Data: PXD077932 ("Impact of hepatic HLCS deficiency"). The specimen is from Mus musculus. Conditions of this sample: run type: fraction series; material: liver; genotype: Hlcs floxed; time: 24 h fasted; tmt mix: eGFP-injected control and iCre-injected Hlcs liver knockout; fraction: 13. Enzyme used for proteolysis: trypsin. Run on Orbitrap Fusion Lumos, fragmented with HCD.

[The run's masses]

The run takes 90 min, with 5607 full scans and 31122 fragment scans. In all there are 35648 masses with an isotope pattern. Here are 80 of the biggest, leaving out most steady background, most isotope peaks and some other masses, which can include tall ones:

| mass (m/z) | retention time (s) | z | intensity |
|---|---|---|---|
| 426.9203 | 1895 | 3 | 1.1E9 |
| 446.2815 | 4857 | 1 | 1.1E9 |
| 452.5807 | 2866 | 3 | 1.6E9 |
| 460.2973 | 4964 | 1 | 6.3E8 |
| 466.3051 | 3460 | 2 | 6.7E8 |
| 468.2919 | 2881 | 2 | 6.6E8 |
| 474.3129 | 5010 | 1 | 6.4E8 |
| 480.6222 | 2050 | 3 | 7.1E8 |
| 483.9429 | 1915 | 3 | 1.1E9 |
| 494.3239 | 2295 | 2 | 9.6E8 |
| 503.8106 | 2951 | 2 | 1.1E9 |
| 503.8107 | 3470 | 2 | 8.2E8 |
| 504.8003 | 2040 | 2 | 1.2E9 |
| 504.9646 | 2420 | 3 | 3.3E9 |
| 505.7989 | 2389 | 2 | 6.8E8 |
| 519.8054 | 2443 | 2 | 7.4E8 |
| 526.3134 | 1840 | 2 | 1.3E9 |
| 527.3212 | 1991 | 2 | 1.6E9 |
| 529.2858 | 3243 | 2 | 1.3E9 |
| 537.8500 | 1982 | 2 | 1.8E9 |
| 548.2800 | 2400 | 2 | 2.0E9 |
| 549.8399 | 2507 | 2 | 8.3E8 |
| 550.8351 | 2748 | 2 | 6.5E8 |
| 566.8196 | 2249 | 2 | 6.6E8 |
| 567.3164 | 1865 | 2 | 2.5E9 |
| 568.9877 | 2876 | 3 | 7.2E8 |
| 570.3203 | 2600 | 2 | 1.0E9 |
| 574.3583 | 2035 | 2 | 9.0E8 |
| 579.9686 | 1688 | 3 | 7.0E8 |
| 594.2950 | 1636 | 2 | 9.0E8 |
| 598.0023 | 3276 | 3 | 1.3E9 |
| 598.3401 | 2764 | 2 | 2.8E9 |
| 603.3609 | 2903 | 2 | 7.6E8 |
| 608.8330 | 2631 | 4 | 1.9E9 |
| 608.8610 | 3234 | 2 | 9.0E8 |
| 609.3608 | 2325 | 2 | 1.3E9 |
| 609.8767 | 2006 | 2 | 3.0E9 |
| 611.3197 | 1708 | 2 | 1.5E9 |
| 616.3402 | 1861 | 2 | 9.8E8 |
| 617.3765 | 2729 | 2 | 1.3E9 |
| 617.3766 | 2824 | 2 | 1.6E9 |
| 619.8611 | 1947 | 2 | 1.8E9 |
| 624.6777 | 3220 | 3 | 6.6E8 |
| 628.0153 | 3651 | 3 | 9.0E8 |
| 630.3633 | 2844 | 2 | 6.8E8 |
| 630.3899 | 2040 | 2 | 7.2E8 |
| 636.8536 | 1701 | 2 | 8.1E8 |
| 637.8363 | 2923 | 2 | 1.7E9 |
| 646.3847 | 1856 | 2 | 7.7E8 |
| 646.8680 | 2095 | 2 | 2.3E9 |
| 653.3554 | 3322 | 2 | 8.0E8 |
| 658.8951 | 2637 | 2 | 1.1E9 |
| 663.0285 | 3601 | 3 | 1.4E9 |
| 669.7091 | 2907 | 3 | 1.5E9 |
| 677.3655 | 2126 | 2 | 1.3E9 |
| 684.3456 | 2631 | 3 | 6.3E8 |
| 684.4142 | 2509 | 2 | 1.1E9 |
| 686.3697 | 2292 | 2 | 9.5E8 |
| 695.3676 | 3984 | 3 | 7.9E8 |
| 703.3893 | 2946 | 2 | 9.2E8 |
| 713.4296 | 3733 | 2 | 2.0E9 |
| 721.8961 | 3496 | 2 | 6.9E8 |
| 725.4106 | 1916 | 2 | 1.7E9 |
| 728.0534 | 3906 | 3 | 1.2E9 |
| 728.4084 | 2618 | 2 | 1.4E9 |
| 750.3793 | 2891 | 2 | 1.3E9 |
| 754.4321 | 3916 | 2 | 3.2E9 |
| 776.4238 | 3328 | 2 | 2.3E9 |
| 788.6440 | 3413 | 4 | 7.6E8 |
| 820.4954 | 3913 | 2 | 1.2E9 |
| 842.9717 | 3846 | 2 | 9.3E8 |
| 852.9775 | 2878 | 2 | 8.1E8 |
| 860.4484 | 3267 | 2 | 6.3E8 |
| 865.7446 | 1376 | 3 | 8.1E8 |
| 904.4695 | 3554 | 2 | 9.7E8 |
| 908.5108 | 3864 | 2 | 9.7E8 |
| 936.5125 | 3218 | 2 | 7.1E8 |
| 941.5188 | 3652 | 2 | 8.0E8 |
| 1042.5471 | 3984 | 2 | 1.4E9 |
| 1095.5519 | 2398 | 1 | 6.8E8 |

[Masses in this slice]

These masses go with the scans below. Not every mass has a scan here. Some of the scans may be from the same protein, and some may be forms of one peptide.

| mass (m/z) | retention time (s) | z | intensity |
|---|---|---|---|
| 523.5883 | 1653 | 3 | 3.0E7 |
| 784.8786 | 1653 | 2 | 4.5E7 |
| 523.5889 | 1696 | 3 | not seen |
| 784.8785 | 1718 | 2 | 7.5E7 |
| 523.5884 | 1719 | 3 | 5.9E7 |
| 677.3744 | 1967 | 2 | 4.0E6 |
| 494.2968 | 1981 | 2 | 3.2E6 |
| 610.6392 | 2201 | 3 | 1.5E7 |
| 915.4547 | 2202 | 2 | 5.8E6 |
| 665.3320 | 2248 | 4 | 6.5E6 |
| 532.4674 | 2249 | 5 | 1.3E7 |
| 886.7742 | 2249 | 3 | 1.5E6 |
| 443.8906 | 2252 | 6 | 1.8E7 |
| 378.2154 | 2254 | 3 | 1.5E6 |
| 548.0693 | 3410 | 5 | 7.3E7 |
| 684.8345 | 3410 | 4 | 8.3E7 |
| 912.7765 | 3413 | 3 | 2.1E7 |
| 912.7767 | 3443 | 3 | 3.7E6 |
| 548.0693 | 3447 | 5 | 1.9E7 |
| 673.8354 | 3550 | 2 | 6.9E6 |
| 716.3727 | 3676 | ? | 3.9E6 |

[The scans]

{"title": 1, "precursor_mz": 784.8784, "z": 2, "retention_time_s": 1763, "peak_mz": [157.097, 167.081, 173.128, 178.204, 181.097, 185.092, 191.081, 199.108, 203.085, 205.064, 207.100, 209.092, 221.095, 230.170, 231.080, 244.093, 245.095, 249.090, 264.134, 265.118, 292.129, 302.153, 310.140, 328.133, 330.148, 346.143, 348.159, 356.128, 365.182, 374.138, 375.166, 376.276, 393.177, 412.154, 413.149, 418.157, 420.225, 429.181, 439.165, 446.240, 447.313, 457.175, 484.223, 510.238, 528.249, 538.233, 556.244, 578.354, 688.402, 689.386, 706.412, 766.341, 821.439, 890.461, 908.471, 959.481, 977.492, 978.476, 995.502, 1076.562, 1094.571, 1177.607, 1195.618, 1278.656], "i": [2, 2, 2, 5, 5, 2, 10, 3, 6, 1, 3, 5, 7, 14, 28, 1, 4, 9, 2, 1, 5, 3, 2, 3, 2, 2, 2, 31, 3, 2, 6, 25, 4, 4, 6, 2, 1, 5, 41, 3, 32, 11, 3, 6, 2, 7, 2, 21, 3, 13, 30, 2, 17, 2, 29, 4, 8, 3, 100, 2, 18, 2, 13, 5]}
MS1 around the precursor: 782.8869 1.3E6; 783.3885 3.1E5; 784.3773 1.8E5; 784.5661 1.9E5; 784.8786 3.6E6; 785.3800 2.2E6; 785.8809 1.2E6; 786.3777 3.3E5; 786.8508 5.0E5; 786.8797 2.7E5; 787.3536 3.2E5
Peak annotations: 376.28 is y1+, 447.31 is y2+, 578.35 is y3+, 706.41 is y4+, 821.44 is y5+, 908.47 is y6+, 995.50 is y7+, 1094.57 is y8+, 1195.62 is y9+, 374.14 is b3+, 688.40 is y4-H2O+, 689.39 is y4-NH3+, 890.46 is y6-H2O+, 977.49 is y7-H2O+, 978.48 is y7-NH3+, 1076.56 is y8-H2O+, 1177.61 is y9-H2O+, 1278.66 is y10-CH4SO+, 209.09 is b2-H2O+, 310.14 is b3-CH4SO+, 356.13 is b3-H2O+, 457.18 is b4-H2O+, 556.24 is b5-H2O+, 199.11 is a2+, 346.14 is a3+, 203.09 is internal-MA, 221.10 is internal-M(ox)T-CO, 231.08 is internal-M(ox)T-H2O, 244.09 is internal-DQ, 245.10 is internal-PM(ox), 249.09 is internal-M(ox)T, 330.15 is internal-M(ox)TV-H2O, 348.16 is internal-M(ox)TV, 418.16 is internal-SSDQ, 230.17 is whole tag
Leading candidate: EPM(ox)TVSSDQMAK(tmt)
Match confidence: high

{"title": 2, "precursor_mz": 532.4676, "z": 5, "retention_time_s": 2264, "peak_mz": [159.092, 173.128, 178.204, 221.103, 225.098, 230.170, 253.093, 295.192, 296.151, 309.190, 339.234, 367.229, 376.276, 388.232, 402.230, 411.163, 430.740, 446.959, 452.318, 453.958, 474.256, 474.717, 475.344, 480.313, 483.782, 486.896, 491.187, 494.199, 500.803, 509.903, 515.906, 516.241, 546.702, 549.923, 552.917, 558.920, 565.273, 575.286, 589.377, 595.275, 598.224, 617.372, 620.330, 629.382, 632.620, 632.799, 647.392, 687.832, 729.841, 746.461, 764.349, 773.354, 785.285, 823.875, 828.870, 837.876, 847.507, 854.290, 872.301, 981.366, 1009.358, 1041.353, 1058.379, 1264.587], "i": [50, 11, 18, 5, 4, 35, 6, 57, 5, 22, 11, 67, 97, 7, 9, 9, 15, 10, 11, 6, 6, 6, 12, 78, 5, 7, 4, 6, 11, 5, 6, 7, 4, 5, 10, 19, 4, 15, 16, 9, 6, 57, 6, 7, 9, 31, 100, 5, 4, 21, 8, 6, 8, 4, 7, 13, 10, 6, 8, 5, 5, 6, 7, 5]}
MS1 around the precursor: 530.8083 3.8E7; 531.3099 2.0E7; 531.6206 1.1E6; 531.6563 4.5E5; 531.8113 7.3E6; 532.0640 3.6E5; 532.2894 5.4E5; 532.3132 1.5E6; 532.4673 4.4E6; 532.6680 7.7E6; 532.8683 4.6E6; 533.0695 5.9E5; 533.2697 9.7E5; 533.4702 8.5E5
Peak annotations: 376.28 is y1+, 475.34 is y2+, 647.39 is y4+, 746.46 is y5+, 847.51 is y6+, 367.23 is b1+, 480.31 is b2+, 617.37 is b3+, 309.19 is b3++, 402.23 is b4++, 430.74 is b5++, 474.26 is b6++, 575.29 is b8++, 1264.59 is b9+, 632.80 is b9++, 729.84 is b11++, 486.90 is b11+++, 773.35 is b12++, 515.91 is b12+++, 837.88 is b13++, 558.92 is b13+++, 629.38 is y4-H2O+, 483.78 is y7-H2O++, 620.33 is y10-H2O++, 764.35 is b12-H2O++, 828.87 is b13-H2O++, 339.23 is a1+, 452.32 is a2+, 589.38 is a3+, 225.10 is internal-DH-CO, 253.09 is internal-DH, 411.16 is internal-HGSE, 159.09 is W immonium, 230.17 is whole tag, 516.24 is b12+++ M+1
Leading candidate: (tmt)-HLHWGSSDDHGSEHTVDGVK(tmt)
Match confidence: high

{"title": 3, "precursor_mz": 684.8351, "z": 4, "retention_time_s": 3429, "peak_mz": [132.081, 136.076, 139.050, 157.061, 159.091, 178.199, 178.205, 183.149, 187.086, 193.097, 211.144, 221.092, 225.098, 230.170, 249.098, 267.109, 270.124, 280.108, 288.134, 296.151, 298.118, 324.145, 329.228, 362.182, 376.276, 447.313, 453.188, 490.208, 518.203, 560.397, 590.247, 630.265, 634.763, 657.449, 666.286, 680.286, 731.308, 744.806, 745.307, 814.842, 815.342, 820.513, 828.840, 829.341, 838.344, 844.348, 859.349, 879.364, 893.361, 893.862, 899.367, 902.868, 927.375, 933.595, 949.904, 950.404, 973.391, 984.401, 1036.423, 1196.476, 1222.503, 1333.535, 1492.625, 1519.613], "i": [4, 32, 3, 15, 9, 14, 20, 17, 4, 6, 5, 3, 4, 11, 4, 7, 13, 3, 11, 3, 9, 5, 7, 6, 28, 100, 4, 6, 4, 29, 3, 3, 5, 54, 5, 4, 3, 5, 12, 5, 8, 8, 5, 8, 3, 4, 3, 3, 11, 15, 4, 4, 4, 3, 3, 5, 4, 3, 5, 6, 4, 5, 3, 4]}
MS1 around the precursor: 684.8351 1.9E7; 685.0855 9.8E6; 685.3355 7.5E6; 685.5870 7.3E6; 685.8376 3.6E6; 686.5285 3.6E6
Peak annotations: 376.28 is y1+, 447.31 is y2+, 560.40 is y3+, 657.45 is y4+, 329.23 is y4++, 820.51 is y5+, 933.60 is y6+, 298.12 is b2-H2O+, 518.20 is b4-H2O+, 927.38 is b8-H2O+, 984.40 is b9-H2O+, 1196.48 is b11-H2O+, 1333.54 is b12-H2O+, 1519.61 is b13-H2O+, 828.84 is b14-H2O++, 893.36 is b15-H2O++, 949.90 is b16-H2O++, 288.13 is a2+, 183.15 is internal-PI-CO, 193.10 is internal-GY-CO, 211.14 is internal-PI, 221.09 is internal-GY, 225.10 is internal-SH, 249.10 is internal-HE-H2O, 267.11 is internal-HE, 296.15 is internal-HW-CO, 324.15 is internal-HW, 453.19 is internal-WHE, 590.25 is internal-HWHE, 136.08 is Y immonium, 159.09 is W immonium, 230.17 is whole tag, 829.34 is b14-H2O++ M+1, 893.86 is b15-H2O++ M+1, 950.40 is b16-H2O++ M+1
Leading candidate: EWGYASHNGPDHWHELYPIAK(tmt)
Match confidence: fairly high

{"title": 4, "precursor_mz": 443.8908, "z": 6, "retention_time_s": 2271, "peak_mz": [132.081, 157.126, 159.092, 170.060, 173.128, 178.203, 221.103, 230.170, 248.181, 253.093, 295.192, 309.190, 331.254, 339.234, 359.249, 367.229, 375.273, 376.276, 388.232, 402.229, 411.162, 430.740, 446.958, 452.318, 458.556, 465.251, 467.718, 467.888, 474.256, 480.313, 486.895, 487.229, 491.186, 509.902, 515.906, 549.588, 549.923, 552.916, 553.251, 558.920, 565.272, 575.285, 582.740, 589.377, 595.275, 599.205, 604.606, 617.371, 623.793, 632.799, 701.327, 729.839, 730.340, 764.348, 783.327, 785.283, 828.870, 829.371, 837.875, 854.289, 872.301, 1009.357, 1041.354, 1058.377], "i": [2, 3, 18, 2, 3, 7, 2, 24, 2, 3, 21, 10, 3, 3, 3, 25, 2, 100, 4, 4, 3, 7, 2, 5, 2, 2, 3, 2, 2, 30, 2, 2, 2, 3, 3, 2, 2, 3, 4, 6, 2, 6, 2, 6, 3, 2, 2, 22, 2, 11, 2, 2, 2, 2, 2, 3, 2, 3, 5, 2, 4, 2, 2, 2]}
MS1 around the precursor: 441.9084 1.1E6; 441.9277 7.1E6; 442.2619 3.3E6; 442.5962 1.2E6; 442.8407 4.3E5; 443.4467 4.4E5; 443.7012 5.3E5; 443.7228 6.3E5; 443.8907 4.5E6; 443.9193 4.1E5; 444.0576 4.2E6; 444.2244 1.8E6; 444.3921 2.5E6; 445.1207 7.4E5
Same neutral mass as scan 2, in a different charge state and at about the same time. Recurring here: scan 2's b8++, b9++, b11++, b11+++, b12+++, b13++, b13+++ and y1+.
Peak annotations: 376.28 is y1+, 367.23 is b1+, 480.31 is b2+, 617.37 is b3+, 309.19 is b3++, 402.23 is b4++, 430.74 is b5++, 474.26 is b6++, 575.29 is b8++, 632.80 is b9++, 701.33 is b10++, 467.89 is b10+++, 729.84 is b11++, 486.90 is b11+++, 515.91 is b12+++, 837.88 is b13++, 558.92 is b13+++, 604.61 is b14+++, 359.25 is y1-NH3+, 465.25 is b6-H2O++, 623.79 is b9-H2O++, 764.35 is b12-H2O++, 828.87 is b13-H2O++, 339.23 is a1+, 452.32 is a2+, 589.38 is a3+, 253.09 is internal-DH, 411.16 is internal-HGSE, 159.09 is W immonium, 230.17 is whole tag, 487.23 is b11+++ M+1, 730.34 is b11++ M+1, 829.37 is b13-H2O++ M+1
Leading candidate: (tmt)-HLHWGSSDDHGSEHTVDGVK(tmt)
Match confidence: high

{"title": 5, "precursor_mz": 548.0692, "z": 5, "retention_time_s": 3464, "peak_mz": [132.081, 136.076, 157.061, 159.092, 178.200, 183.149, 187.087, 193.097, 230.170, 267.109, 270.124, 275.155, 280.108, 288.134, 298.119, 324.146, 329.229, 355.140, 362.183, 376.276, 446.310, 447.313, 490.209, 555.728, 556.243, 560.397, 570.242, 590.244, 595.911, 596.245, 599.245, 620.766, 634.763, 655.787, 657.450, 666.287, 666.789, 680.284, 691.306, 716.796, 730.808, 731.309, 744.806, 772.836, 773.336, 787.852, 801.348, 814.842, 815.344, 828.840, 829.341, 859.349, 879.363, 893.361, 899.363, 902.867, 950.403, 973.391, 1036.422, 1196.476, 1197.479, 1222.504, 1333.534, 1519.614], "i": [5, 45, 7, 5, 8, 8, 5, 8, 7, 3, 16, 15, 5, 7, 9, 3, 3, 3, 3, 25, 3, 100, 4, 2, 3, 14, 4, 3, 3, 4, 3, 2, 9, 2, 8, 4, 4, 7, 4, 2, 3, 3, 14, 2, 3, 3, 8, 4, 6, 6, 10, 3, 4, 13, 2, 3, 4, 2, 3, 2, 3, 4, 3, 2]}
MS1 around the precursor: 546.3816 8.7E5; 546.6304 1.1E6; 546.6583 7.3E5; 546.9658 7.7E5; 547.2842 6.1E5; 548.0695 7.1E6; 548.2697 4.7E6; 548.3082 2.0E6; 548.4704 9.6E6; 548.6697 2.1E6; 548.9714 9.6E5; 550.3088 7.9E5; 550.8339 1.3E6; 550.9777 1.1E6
The same neutral mass as scan 3, in a different charge state. Recurring here: scan 3's y1+, y2+, y3+, y4+ and y4++.
Peak annotations: 376.28 is y1+, 447.31 is y2+, 560.40 is y3+, 657.45 is y4+, 329.23 is y4++, 298.12 is b2-H2O+, 355.14 is b3-H2O+, 1196.48 is b11-H2O+, 1333.53 is b12-H2O+, 1519.61 is b13-H2O+, 828.84 is b14-H2O++, 893.36 is b15-H2O++, 950.40 is b16-NH3++, 288.13 is a2+, 267.11 is internal-HE, 324.15 is internal-HW, 590.24 is internal-HWHE, 136.08 is Y immonium, 159.09 is W immonium, 230.17 is whole tag, 829.34 is b14-H2O++ M+1, 1197.48 is b11-H2O+ M+1
Leading candidate: EWGYASHNGPDHWHELYPIAK(tmt)
Match confidence: low

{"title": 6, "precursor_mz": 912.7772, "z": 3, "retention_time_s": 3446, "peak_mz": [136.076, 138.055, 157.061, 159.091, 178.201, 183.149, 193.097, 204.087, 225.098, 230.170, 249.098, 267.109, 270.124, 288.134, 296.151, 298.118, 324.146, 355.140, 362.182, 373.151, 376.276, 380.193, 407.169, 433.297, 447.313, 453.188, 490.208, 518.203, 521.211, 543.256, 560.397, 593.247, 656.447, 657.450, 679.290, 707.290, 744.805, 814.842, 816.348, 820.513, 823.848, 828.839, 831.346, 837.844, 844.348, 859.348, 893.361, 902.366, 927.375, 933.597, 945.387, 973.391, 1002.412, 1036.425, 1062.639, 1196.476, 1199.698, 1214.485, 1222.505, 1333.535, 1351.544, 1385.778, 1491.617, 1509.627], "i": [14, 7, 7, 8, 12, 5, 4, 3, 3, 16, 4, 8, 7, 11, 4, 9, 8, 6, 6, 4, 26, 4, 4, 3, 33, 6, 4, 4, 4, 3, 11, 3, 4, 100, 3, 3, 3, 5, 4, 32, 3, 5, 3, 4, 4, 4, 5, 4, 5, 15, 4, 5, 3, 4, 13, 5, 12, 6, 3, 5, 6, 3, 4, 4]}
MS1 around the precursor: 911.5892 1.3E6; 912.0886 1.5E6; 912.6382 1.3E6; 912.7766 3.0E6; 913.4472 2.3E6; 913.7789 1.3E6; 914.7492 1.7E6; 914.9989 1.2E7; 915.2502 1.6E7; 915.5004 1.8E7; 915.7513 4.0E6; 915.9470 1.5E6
Same neutral mass as scan 3, at another charge and at about the same time. The peaks in common include that scan's y1+, y2+, y3+, y4+, y5+ and y6+.
Peak annotations: 376.28 is y1+, 447.31 is y2+, 560.40 is y3+, 657.45 is y4+, 820.51 is y5+, 933.60 is y6+, 1062.64 is y7+, 1199.70 is y8+, 1385.78 is y9+, 373.15 is b3+, 831.35 is b7+, 945.39 is b8+, 1002.41 is b9+, 1214.49 is b11+, 1351.54 is b12+, 837.84 is b14++, 902.37 is b15++, 298.12 is b2-H2O+, 355.14 is b3-H2O+, 518.20 is b4-H2O+, 407.17 is b7-H2O++, 927.38 is b8-H2O+, 1196.48 is b11-H2O+, 1333.54 is b12-H2O+, 828.84 is b14-H2O++, 893.36 is b15-H2O++, 288.13 is a2+, 225.10 is internal-SH, 249.10 is internal-HE-H2O, 267.11 is internal-HE, 296.15 is internal-HW-CO, 324.15 is internal-HW, 362.18 is internal-HEL-H2O, 380.19 is internal-HEL, 453.19 is internal-WHE, 543.26 is internal-HELY, 136.08 is Y immonium, 159.09 is W immonium, 230.17 is whole tag
Leading candidate: EWGYASHNGPDHWHELYPIAK(tmt)
Match confidence: high

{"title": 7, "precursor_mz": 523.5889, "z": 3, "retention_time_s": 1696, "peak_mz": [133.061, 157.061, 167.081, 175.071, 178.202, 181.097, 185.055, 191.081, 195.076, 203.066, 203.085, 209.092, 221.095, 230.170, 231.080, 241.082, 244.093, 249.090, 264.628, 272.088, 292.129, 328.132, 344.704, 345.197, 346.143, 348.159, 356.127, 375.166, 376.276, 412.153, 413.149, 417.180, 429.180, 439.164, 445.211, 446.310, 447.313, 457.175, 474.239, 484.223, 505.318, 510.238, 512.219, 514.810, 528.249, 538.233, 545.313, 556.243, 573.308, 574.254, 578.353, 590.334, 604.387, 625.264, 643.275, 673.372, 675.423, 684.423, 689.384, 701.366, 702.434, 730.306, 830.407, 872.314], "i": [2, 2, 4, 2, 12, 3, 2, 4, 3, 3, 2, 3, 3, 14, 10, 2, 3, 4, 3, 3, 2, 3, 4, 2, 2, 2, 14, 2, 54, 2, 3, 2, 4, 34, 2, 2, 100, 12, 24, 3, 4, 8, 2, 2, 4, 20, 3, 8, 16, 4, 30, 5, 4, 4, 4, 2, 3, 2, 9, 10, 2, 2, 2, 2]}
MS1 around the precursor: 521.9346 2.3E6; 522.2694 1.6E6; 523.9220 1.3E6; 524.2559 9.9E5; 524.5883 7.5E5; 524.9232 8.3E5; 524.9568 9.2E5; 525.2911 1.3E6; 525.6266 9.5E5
The same neutral mass as scan 1, at another charge. The peaks in common include scan 1's y1+, y2+ and y3+.
Peak annotations: 376.28 is y1+, 447.31 is y2+, 578.35 is y3+, 574.25 is b5+, 689.38 is y4-NH3+, 345.20 is y4-NH3++, 209.09 is b2-H2O+, 356.13 is b3-H2O+, 457.18 is b4-H2O+, 556.24 is b5-H2O+, 643.28 is b6-H2O+, 730.31 is b7-H2O+, 346.14 is a3+, 157.06 is internal-SS-H2O, 175.07 is internal-SS, 185.06 is internal-SD-H2O, 203.07 is internal-SD, 203.09 is internal-MA, 221.10 is internal-M(ox)T-CO, 231.08 is internal-M(ox)T-H2O, 244.09 is internal-DQ, 249.09 is internal-M(ox)T, 348.16 is internal-M(ox)TV, 445.21 is internal-PM(ox)TV, 230.17 is whole tag
Leading candidate: EPM(ox)TVSSDQMAK(tmt)
Match confidence: medium

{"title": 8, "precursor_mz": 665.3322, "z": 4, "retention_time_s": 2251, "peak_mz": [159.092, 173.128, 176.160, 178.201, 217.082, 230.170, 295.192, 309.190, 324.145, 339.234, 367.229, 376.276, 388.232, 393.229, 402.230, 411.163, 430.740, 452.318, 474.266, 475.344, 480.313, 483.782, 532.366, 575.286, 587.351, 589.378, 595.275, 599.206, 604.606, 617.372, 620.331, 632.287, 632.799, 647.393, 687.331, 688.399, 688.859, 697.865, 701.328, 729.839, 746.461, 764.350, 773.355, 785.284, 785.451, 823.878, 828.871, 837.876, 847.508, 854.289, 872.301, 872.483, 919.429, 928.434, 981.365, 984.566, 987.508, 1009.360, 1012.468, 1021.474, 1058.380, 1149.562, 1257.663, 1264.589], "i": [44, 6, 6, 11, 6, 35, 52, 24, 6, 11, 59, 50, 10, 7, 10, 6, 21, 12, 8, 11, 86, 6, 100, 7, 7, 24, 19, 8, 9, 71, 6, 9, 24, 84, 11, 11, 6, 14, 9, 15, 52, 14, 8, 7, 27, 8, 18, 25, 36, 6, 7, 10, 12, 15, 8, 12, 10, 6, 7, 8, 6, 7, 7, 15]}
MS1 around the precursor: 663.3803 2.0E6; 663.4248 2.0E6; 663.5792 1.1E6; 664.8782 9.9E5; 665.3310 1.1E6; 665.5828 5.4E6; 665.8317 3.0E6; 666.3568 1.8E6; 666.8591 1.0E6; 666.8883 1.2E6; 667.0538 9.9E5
The same neutral mass as scan 4, in a different charge state and at about the same time. The peaks in common include that scan's b5++, b8++, b9++, b10++, b11++, b13++, b14+++ and y1+.
Peak annotations: 376.28 is y1+, 475.34 is y2+, 532.37 is y3+, 647.39 is y4+, 746.46 is y5+, 847.51 is y6+, 984.57 is y7+, 1257.66 is y10+, 697.87 is y11++, 928.43 is y16++, 1021.47 is y17++, 367.23 is b1+, 480.31 is b2+, 617.37 is b3+, 309.19 is b3++, 402.23 is b4++, 430.74 is b5++, 1149.56 is b8+, 575.29 is b8++, 1264.59 is b9+, 632.80 is b9++, 701.33 is b10++, 729.84 is b11++, 773.36 is b12++, 837.88 is b13++, 604.61 is b14+++, 483.78 is y7-H2O++, 620.33 is y10-H2O++, 688.86 is y11-H2O++, 919.43 is y16-H2O++, 1012.47 is y17-H2O++, 764.35 is b12-H2O++, 828.87 is b13-H2O++, 339.23 is a1+, 452.32 is a2+, 589.38 is a3+, 217.08 is internal-SE, 324.15 is internal-HW, 411.16 is internal-HGSE, 159.09 is W immonium, 230.17 is whole tag
Leading candidate: (tmt)-HLHWGSSDDHGSEHTVDGVK(tmt)
Match confidence: high

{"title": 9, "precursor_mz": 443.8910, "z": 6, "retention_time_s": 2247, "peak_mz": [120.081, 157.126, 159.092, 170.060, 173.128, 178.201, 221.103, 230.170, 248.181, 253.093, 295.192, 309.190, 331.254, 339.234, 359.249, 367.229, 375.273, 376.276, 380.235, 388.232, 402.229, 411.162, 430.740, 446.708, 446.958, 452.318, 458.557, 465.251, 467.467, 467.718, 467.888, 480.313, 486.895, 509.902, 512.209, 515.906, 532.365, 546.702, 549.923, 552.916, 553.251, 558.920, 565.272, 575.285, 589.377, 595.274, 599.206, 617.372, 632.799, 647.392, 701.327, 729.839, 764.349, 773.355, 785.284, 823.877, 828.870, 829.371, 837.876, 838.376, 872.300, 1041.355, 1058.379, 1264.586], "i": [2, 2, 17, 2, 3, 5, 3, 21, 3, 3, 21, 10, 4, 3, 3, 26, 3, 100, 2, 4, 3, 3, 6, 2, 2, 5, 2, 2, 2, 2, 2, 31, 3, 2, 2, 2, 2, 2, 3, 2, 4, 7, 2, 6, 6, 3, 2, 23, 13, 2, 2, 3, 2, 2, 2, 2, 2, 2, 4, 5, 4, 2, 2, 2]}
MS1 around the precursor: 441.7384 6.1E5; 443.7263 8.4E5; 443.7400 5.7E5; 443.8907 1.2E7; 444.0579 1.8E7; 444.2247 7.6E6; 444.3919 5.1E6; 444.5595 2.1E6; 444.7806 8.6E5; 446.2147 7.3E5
The same neutral mass as scan 2, at another charge and at about the same time. Recurring here: that scan's b11++, b11+++, b12++, b12+++, b13++, b13+++, y1+ and y4+.
Peak annotations: 376.28 is y1+, 532.37 is y3+, 647.39 is y4+, 367.23 is b1+, 480.31 is b2+, 617.37 is b3+, 309.19 is b3++, 402.23 is b4++, 430.74 is b5++, 575.29 is b8++, 1264.59 is b9+, 632.80 is b9++, 701.33 is b10++, 467.89 is b10+++, 729.84 is b11++, 486.90 is b11+++, 773.36 is b12++, 515.91 is b12+++, 837.88 is b13++, 558.92 is b13+++, 359.25 is y1-NH3+, 465.25 is b6-H2O++, 764.35 is b12-H2O++, 828.87 is b13-H2O++, 339.23 is a1+, 452.32 is a2+, 589.38 is a3+, 253.09 is internal-DH, 411.16 is internal-HGSE, 159.09 is W immonium, 230.17 is whole tag, 829.37 is b13-H2O++ M+1, 838.38 is b13++ M+1
Leading candidate: (tmt)-HLHWGSSDDHGSEHTVDGVK(tmt)
Match confidence: high

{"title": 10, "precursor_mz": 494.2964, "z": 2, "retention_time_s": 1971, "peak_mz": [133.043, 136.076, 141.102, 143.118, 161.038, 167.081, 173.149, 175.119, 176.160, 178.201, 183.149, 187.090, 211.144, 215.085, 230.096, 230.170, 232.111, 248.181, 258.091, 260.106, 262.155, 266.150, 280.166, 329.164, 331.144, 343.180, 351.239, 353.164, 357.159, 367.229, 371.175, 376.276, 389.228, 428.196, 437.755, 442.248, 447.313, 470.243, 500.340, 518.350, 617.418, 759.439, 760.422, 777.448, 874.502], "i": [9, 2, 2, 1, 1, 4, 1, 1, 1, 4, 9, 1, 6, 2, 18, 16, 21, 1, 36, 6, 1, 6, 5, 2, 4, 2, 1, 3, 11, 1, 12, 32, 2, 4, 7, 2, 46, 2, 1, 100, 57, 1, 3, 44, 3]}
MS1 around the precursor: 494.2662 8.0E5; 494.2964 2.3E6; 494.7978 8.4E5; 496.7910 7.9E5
Peak annotations: -
Leading candidate: unknown

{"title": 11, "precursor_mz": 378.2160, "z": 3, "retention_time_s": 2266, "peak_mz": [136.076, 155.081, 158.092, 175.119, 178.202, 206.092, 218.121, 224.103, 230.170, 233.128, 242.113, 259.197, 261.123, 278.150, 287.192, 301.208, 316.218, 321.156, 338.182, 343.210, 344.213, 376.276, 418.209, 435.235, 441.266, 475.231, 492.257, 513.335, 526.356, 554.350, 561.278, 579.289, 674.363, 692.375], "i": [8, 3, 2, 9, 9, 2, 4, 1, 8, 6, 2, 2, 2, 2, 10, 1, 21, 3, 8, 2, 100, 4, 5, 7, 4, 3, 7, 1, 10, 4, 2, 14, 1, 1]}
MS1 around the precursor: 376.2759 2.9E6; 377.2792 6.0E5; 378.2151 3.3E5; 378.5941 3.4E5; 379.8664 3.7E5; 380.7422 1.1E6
Peak annotations: 175.12 is y1+, 338.18 is y2+, 435.24 is y3+, 218.12 is y3++, 492.26 is y4+, 579.29 is y5+, 692.38 is y6+, 287.19 is b1+, 344.21 is b2+, 441.27 is b3+, 554.35 is b4+, 158.09 is y1-NH3+, 321.16 is y2-NH3+, 418.21 is y3-NH3+, 475.23 is y4-NH3+, 561.28 is y5-H2O+, 674.36 is y6-H2O+, 259.20 is a1+, 316.22 is a2+, 526.36 is a4+, 155.08 is internal-GP, 224.10 is internal-SGP-H2O, 233.13 is internal-PY-CO, 242.11 is internal-SGP, 261.12 is internal-PY, 136.08 is Y immonium, 230.17 is whole tag
Leading candidate: (tmt)-GGPLSGPYR
Match confidence: high

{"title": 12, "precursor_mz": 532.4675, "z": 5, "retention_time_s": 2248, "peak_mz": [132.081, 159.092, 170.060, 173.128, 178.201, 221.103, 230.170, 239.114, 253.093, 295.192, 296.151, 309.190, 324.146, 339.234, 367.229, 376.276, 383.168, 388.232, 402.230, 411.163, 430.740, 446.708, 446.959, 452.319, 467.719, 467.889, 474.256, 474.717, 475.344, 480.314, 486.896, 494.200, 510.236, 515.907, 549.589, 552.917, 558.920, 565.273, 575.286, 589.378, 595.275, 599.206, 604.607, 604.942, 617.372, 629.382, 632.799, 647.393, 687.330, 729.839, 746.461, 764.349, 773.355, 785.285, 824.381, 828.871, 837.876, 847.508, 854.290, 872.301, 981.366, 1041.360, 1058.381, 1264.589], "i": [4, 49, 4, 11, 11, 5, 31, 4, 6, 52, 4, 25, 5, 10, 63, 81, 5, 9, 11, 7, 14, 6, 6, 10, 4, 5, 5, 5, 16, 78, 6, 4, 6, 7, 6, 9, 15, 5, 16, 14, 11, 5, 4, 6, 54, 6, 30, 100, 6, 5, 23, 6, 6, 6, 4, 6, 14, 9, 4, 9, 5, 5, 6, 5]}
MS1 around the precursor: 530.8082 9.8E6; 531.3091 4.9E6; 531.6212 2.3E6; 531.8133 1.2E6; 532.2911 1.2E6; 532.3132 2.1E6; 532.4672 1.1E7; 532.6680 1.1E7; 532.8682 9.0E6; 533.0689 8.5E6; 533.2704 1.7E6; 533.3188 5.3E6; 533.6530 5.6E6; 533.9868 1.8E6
The same neutral mass as scan 4, at another charge and at about the same time. Recurring here: scan 4's b10+++, b11++, b11+++, b12+++, b13++, b13+++, b14+++ and y1+.
Peak annotations: 376.28 is y1+, 475.34 is y2+, 647.39 is y4+, 746.46 is y5+, 847.51 is y6+, 367.23 is b1+, 480.31 is b2+, 617.37 is b3+, 309.19 is b3++, 402.23 is b4++, 430.74 is b5++, 474.26 is b6++, 575.29 is b8++, 1264.59 is b9+, 632.80 is b9++, 467.89 is b10+++, 729.84 is b11++, 486.90 is b11+++, 773.36 is b12++, 515.91 is b12+++, 837.88 is b13++, 558.92 is b13+++, 604.61 is b14+++, 629.38 is y4-H2O+, 764.35 is b12-H2O++, 828.87 is b13-H2O++, 339.23 is a1+, 452.32 is a2+, 589.38 is a3+, 221.10 is internal-HT-H2O, 239.11 is internal-HT, 253.09 is internal-DH, 296.15 is internal-HW-CO, 324.15 is internal-HW, 411.16 is internal-HGSE, 159.09 is W immonium, 230.17 is whole tag, 604.94 is b14+++ M+1
Leading candidate: (tmt)-HLHWGSSDDHGSEHTVDGVK(tmt)
Match confidence: high

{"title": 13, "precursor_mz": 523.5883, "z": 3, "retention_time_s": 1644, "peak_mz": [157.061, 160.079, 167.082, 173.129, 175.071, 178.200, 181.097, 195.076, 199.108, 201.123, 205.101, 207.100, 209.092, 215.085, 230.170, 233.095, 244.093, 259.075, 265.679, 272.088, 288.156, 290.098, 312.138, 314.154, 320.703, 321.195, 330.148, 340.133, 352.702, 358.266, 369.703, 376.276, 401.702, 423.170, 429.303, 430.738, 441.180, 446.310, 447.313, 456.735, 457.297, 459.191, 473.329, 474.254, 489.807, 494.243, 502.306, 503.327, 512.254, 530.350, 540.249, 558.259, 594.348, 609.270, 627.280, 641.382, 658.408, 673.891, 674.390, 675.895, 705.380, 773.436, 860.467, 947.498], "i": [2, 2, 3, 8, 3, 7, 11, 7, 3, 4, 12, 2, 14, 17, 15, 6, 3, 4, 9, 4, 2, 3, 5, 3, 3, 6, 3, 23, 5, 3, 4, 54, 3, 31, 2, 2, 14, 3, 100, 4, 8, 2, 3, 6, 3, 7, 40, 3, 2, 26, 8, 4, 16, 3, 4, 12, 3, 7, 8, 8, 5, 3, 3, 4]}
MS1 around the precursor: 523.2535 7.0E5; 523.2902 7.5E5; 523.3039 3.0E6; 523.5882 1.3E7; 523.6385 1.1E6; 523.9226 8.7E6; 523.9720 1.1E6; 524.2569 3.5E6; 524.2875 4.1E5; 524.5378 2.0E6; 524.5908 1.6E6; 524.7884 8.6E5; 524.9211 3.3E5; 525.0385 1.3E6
Peak annotations: 376.28 is y1+, 447.31 is y2+, 594.35 is y3+, 459.19 is b4+, 558.26 is b5+, 358.27 is y1-H2O+, 429.30 is y2-H2O+, 530.35 is y3-CH4SO+, 658.41 is y4-CH4SO+, 705.38 is y4-NH3+, 773.44 is y5-CH4SO+, 860.47 is y6-CH4SO+, 947.50 is y7-CH4SO+, 209.09 is b2-H2O+, 340.13 is b3-H2O+, 441.18 is b4-H2O+, 540.25 is b5-H2O+, 627.28 is b6-H2O+, 199.11 is a2+, 330.15 is a3+, 157.06 is internal-SS-H2O, 173.13 is internal-TV-CO, 175.07 is internal-SS, 201.12 is internal-TV, 205.10 is internal-MT-CO, 215.09 is internal-MT-H2O, 233.10 is internal-MT, 244.09 is internal-DQ, 272.09 is internal-SSD-H2O, 288.16 is internal-TVS, 290.10 is internal-SSD, 230.17 is whole tag
Leading candidate: EPMTVSSDQM(ox)AK(tmt)
Match confidence: fairly high

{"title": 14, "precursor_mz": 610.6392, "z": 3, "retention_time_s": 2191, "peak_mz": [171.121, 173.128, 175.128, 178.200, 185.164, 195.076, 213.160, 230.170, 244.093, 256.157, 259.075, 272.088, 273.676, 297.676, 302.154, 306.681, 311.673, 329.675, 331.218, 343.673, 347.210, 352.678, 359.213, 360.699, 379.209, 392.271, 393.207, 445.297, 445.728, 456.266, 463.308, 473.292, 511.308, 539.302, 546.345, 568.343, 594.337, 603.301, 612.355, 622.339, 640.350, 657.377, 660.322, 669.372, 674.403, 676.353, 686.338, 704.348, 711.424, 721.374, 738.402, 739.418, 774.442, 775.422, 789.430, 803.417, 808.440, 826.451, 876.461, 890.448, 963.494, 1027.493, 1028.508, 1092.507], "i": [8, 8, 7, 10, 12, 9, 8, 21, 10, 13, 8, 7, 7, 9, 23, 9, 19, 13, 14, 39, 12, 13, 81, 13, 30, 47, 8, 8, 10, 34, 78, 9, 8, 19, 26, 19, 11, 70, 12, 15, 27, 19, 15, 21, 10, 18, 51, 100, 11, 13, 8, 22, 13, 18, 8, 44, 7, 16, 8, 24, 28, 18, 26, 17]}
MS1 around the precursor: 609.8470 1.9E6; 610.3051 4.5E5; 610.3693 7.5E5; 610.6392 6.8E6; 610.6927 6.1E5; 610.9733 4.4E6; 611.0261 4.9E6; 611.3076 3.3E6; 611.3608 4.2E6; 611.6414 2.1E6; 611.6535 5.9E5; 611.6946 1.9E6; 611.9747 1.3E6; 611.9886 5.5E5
Peak annotations: 738.40 is y4+, 1027.49 is y7+, 359.21 is b1+, 456.27 is b2+, 603.30 is b3+, 704.35 is b4+, 803.42 is b5+, 890.45 is b6+, 1092.51 is b8+, 721.37 is y4-NH3+, 539.30 is b3-CH4SO+, 640.35 is b4-CH4SO+, 686.34 is b4-H2O+, 739.42 is b5-CH4SO+, 826.45 is b6-CH4SO+, 1028.51 is b8-CH4SO+, 331.22 is a1+, 676.35 is a4+, 775.42 is a5+, 230.17 is whole tag
Leading candidate: (tmt)-EPM(ox)TVSSDQM(diox)AK(tmt)
Match confidence: fairly high

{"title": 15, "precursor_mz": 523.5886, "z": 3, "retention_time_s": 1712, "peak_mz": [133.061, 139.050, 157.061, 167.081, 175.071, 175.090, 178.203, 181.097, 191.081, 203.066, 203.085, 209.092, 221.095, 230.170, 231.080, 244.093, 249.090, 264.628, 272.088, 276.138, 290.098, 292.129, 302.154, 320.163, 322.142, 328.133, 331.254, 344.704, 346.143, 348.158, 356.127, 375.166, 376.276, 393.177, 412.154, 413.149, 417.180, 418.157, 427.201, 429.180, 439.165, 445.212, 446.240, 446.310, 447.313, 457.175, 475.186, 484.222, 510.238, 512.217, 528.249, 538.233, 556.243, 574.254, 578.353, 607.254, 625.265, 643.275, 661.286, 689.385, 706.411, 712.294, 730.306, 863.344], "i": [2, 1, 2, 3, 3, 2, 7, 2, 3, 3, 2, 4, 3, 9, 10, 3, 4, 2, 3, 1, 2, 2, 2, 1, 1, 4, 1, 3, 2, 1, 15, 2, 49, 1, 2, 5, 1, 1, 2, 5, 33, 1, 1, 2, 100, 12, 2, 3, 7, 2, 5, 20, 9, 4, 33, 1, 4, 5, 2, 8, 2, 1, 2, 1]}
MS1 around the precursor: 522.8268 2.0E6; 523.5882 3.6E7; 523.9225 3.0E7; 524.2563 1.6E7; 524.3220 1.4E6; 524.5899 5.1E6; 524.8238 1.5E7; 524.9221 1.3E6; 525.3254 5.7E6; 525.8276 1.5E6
The same neutral mass as scan 1, in a different charge state. Shared peaks include scan 1's y1+, y2+, y3+ and y4+.
Peak annotations: 376.28 is y1+, 447.31 is y2+, 578.35 is y3+, 706.41 is y4+, 475.19 is b4+, 574.25 is b5+, 661.29 is b6+, 863.34 is b8+, 689.39 is y4-NH3+, 209.09 is b2-H2O+, 356.13 is b3-H2O+, 457.18 is b4-H2O+, 556.24 is b5-H2O+, 643.28 is b6-H2O+, 730.31 is b7-H2O+, 346.14 is a3+, 157.06 is internal-SS-H2O, 175.07 is internal-SS, 175.09 is internal-MA-CO, 203.07 is internal-SD, 203.09 is internal-MA, 221.10 is internal-M(ox)T-CO, 231.08 is internal-M(ox)T-H2O, 244.09 is internal-DQ, 249.09 is internal-M(ox)T, 272.09 is internal-SSD-H2O, 290.10 is internal-SSD, 348.16 is internal-M(ox)TV, 418.16 is internal-SSDQ, 445.21 is internal-PM(ox)TV, 230.17 is whole tag
Leading candidate: EPM(ox)TVSSDQMAK(tmt)
Match confidence: high

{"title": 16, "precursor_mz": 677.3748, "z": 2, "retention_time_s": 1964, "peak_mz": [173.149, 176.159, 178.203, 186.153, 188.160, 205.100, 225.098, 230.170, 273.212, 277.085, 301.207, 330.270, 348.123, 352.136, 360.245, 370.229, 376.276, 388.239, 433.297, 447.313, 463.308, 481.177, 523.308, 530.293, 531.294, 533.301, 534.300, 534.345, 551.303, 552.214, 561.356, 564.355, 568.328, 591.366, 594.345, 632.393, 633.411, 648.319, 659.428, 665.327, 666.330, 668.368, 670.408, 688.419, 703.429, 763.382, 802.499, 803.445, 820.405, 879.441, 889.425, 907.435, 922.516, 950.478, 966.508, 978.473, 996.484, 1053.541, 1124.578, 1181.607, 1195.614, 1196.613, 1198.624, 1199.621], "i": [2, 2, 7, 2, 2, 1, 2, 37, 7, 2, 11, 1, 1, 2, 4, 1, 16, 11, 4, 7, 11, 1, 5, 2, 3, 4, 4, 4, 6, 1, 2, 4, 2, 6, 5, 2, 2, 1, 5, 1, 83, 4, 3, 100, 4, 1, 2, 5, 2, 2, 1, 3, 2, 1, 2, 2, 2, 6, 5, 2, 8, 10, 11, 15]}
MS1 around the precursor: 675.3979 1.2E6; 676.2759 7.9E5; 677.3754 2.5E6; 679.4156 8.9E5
Peak annotations: 376.28 is y1+, 447.31 is y2+, 534.35 is y3+, 591.37 is y4+, 688.42 is y5+, 803.45 is y6+, 966.51 is y7+, 1053.54 is y8+, 301.21 is b1+, 388.24 is b2+, 551.30 is b3+, 666.33 is b4+, 763.38 is b5+, 820.41 is b6+, 907.44 is b7+, 978.47 is b8+, 670.41 is y5-H2O+, 370.23 is b2-H2O+, 648.32 is b4-H2O+, 889.43 is b7-H2O+, 273.21 is a1+, 360.25 is a2+, 523.31 is a3+, 879.44 is a7+, 950.48 is a8+, 668.37 is precursor-H2O++, 230.17 is whole tag
Leading candidate: (tmt)-ASYDPGSAK(tmt)
Match confidence: high

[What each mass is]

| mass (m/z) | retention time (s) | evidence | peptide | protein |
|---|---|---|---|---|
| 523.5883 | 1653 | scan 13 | EPMTVSSDQM(ox)AK(tmt) | Ca3 |
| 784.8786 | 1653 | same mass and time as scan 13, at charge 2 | EPMTVSSDQM(ox)AK(tmt) | Ca3 |
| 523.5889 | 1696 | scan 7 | EPM(ox)TVSSDQMAK(tmt) (uncertain) | Ca3, if the peptide is right |
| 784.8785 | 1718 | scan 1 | EPM(ox)TVSSDQMAK(tmt) | Ca3 |
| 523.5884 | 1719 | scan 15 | EPM(ox)TVSSDQMAK(tmt) | Ca3 |
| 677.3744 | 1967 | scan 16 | (tmt)-ASYDPGSAK(tmt) | Ca3 |
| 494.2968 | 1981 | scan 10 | unknown | - |
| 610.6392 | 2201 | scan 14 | (tmt)-EPM(ox)TVSSDQM(diox)AK(tmt) | Ca3 |
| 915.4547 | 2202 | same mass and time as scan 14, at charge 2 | (tmt)-EPM(ox)TVSSDQM(diox)AK(tmt) | Ca3 |
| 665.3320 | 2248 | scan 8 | (tmt)-HLHWGSSDDHGSEHTVDGVK(tmt) | Ca3 |
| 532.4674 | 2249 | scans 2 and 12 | (tmt)-HLHWGSSDDHGSEHTVDGVK(tmt) | Ca3 |
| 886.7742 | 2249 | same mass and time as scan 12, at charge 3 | (tmt)-HLHWGSSDDHGSEHTVDGVK(tmt) | Ca3 |
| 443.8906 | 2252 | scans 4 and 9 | (tmt)-HLHWGSSDDHGSEHTVDGVK(tmt) | Ca3 |
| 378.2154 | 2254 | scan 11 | (tmt)-GGPLSGPYR | Ca3 |
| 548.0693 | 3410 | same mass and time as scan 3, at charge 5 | EWGYASHNGPDHWHELYPIAK(tmt) | Ca3 |
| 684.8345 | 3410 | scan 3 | EWGYASHNGPDHWHELYPIAK(tmt) | Ca3 |
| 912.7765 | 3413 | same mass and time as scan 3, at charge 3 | EWGYASHNGPDHWHELYPIAK(tmt) | Ca3 |
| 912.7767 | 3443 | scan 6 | EWGYASHNGPDHWHELYPIAK(tmt) | Ca3 |
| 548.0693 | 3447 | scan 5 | EWGYASHNGPDHWHELYPIAK(tmt) (uncertain) | Ca3, if the peptide is right |
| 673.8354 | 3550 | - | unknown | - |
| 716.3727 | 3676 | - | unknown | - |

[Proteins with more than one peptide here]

- Scans 1, 2, 3, 4, 6, 8, 9, 11, 12, 13, 14, 15 and 16: 5 peptides of Carbonic anhydrase 3 (Ca3, P16015). These scans cover residues 4-24, 49-57, 81-89, 94-113 and 213-224 of its 260 residues. Scans 5 and 7 may belong here too.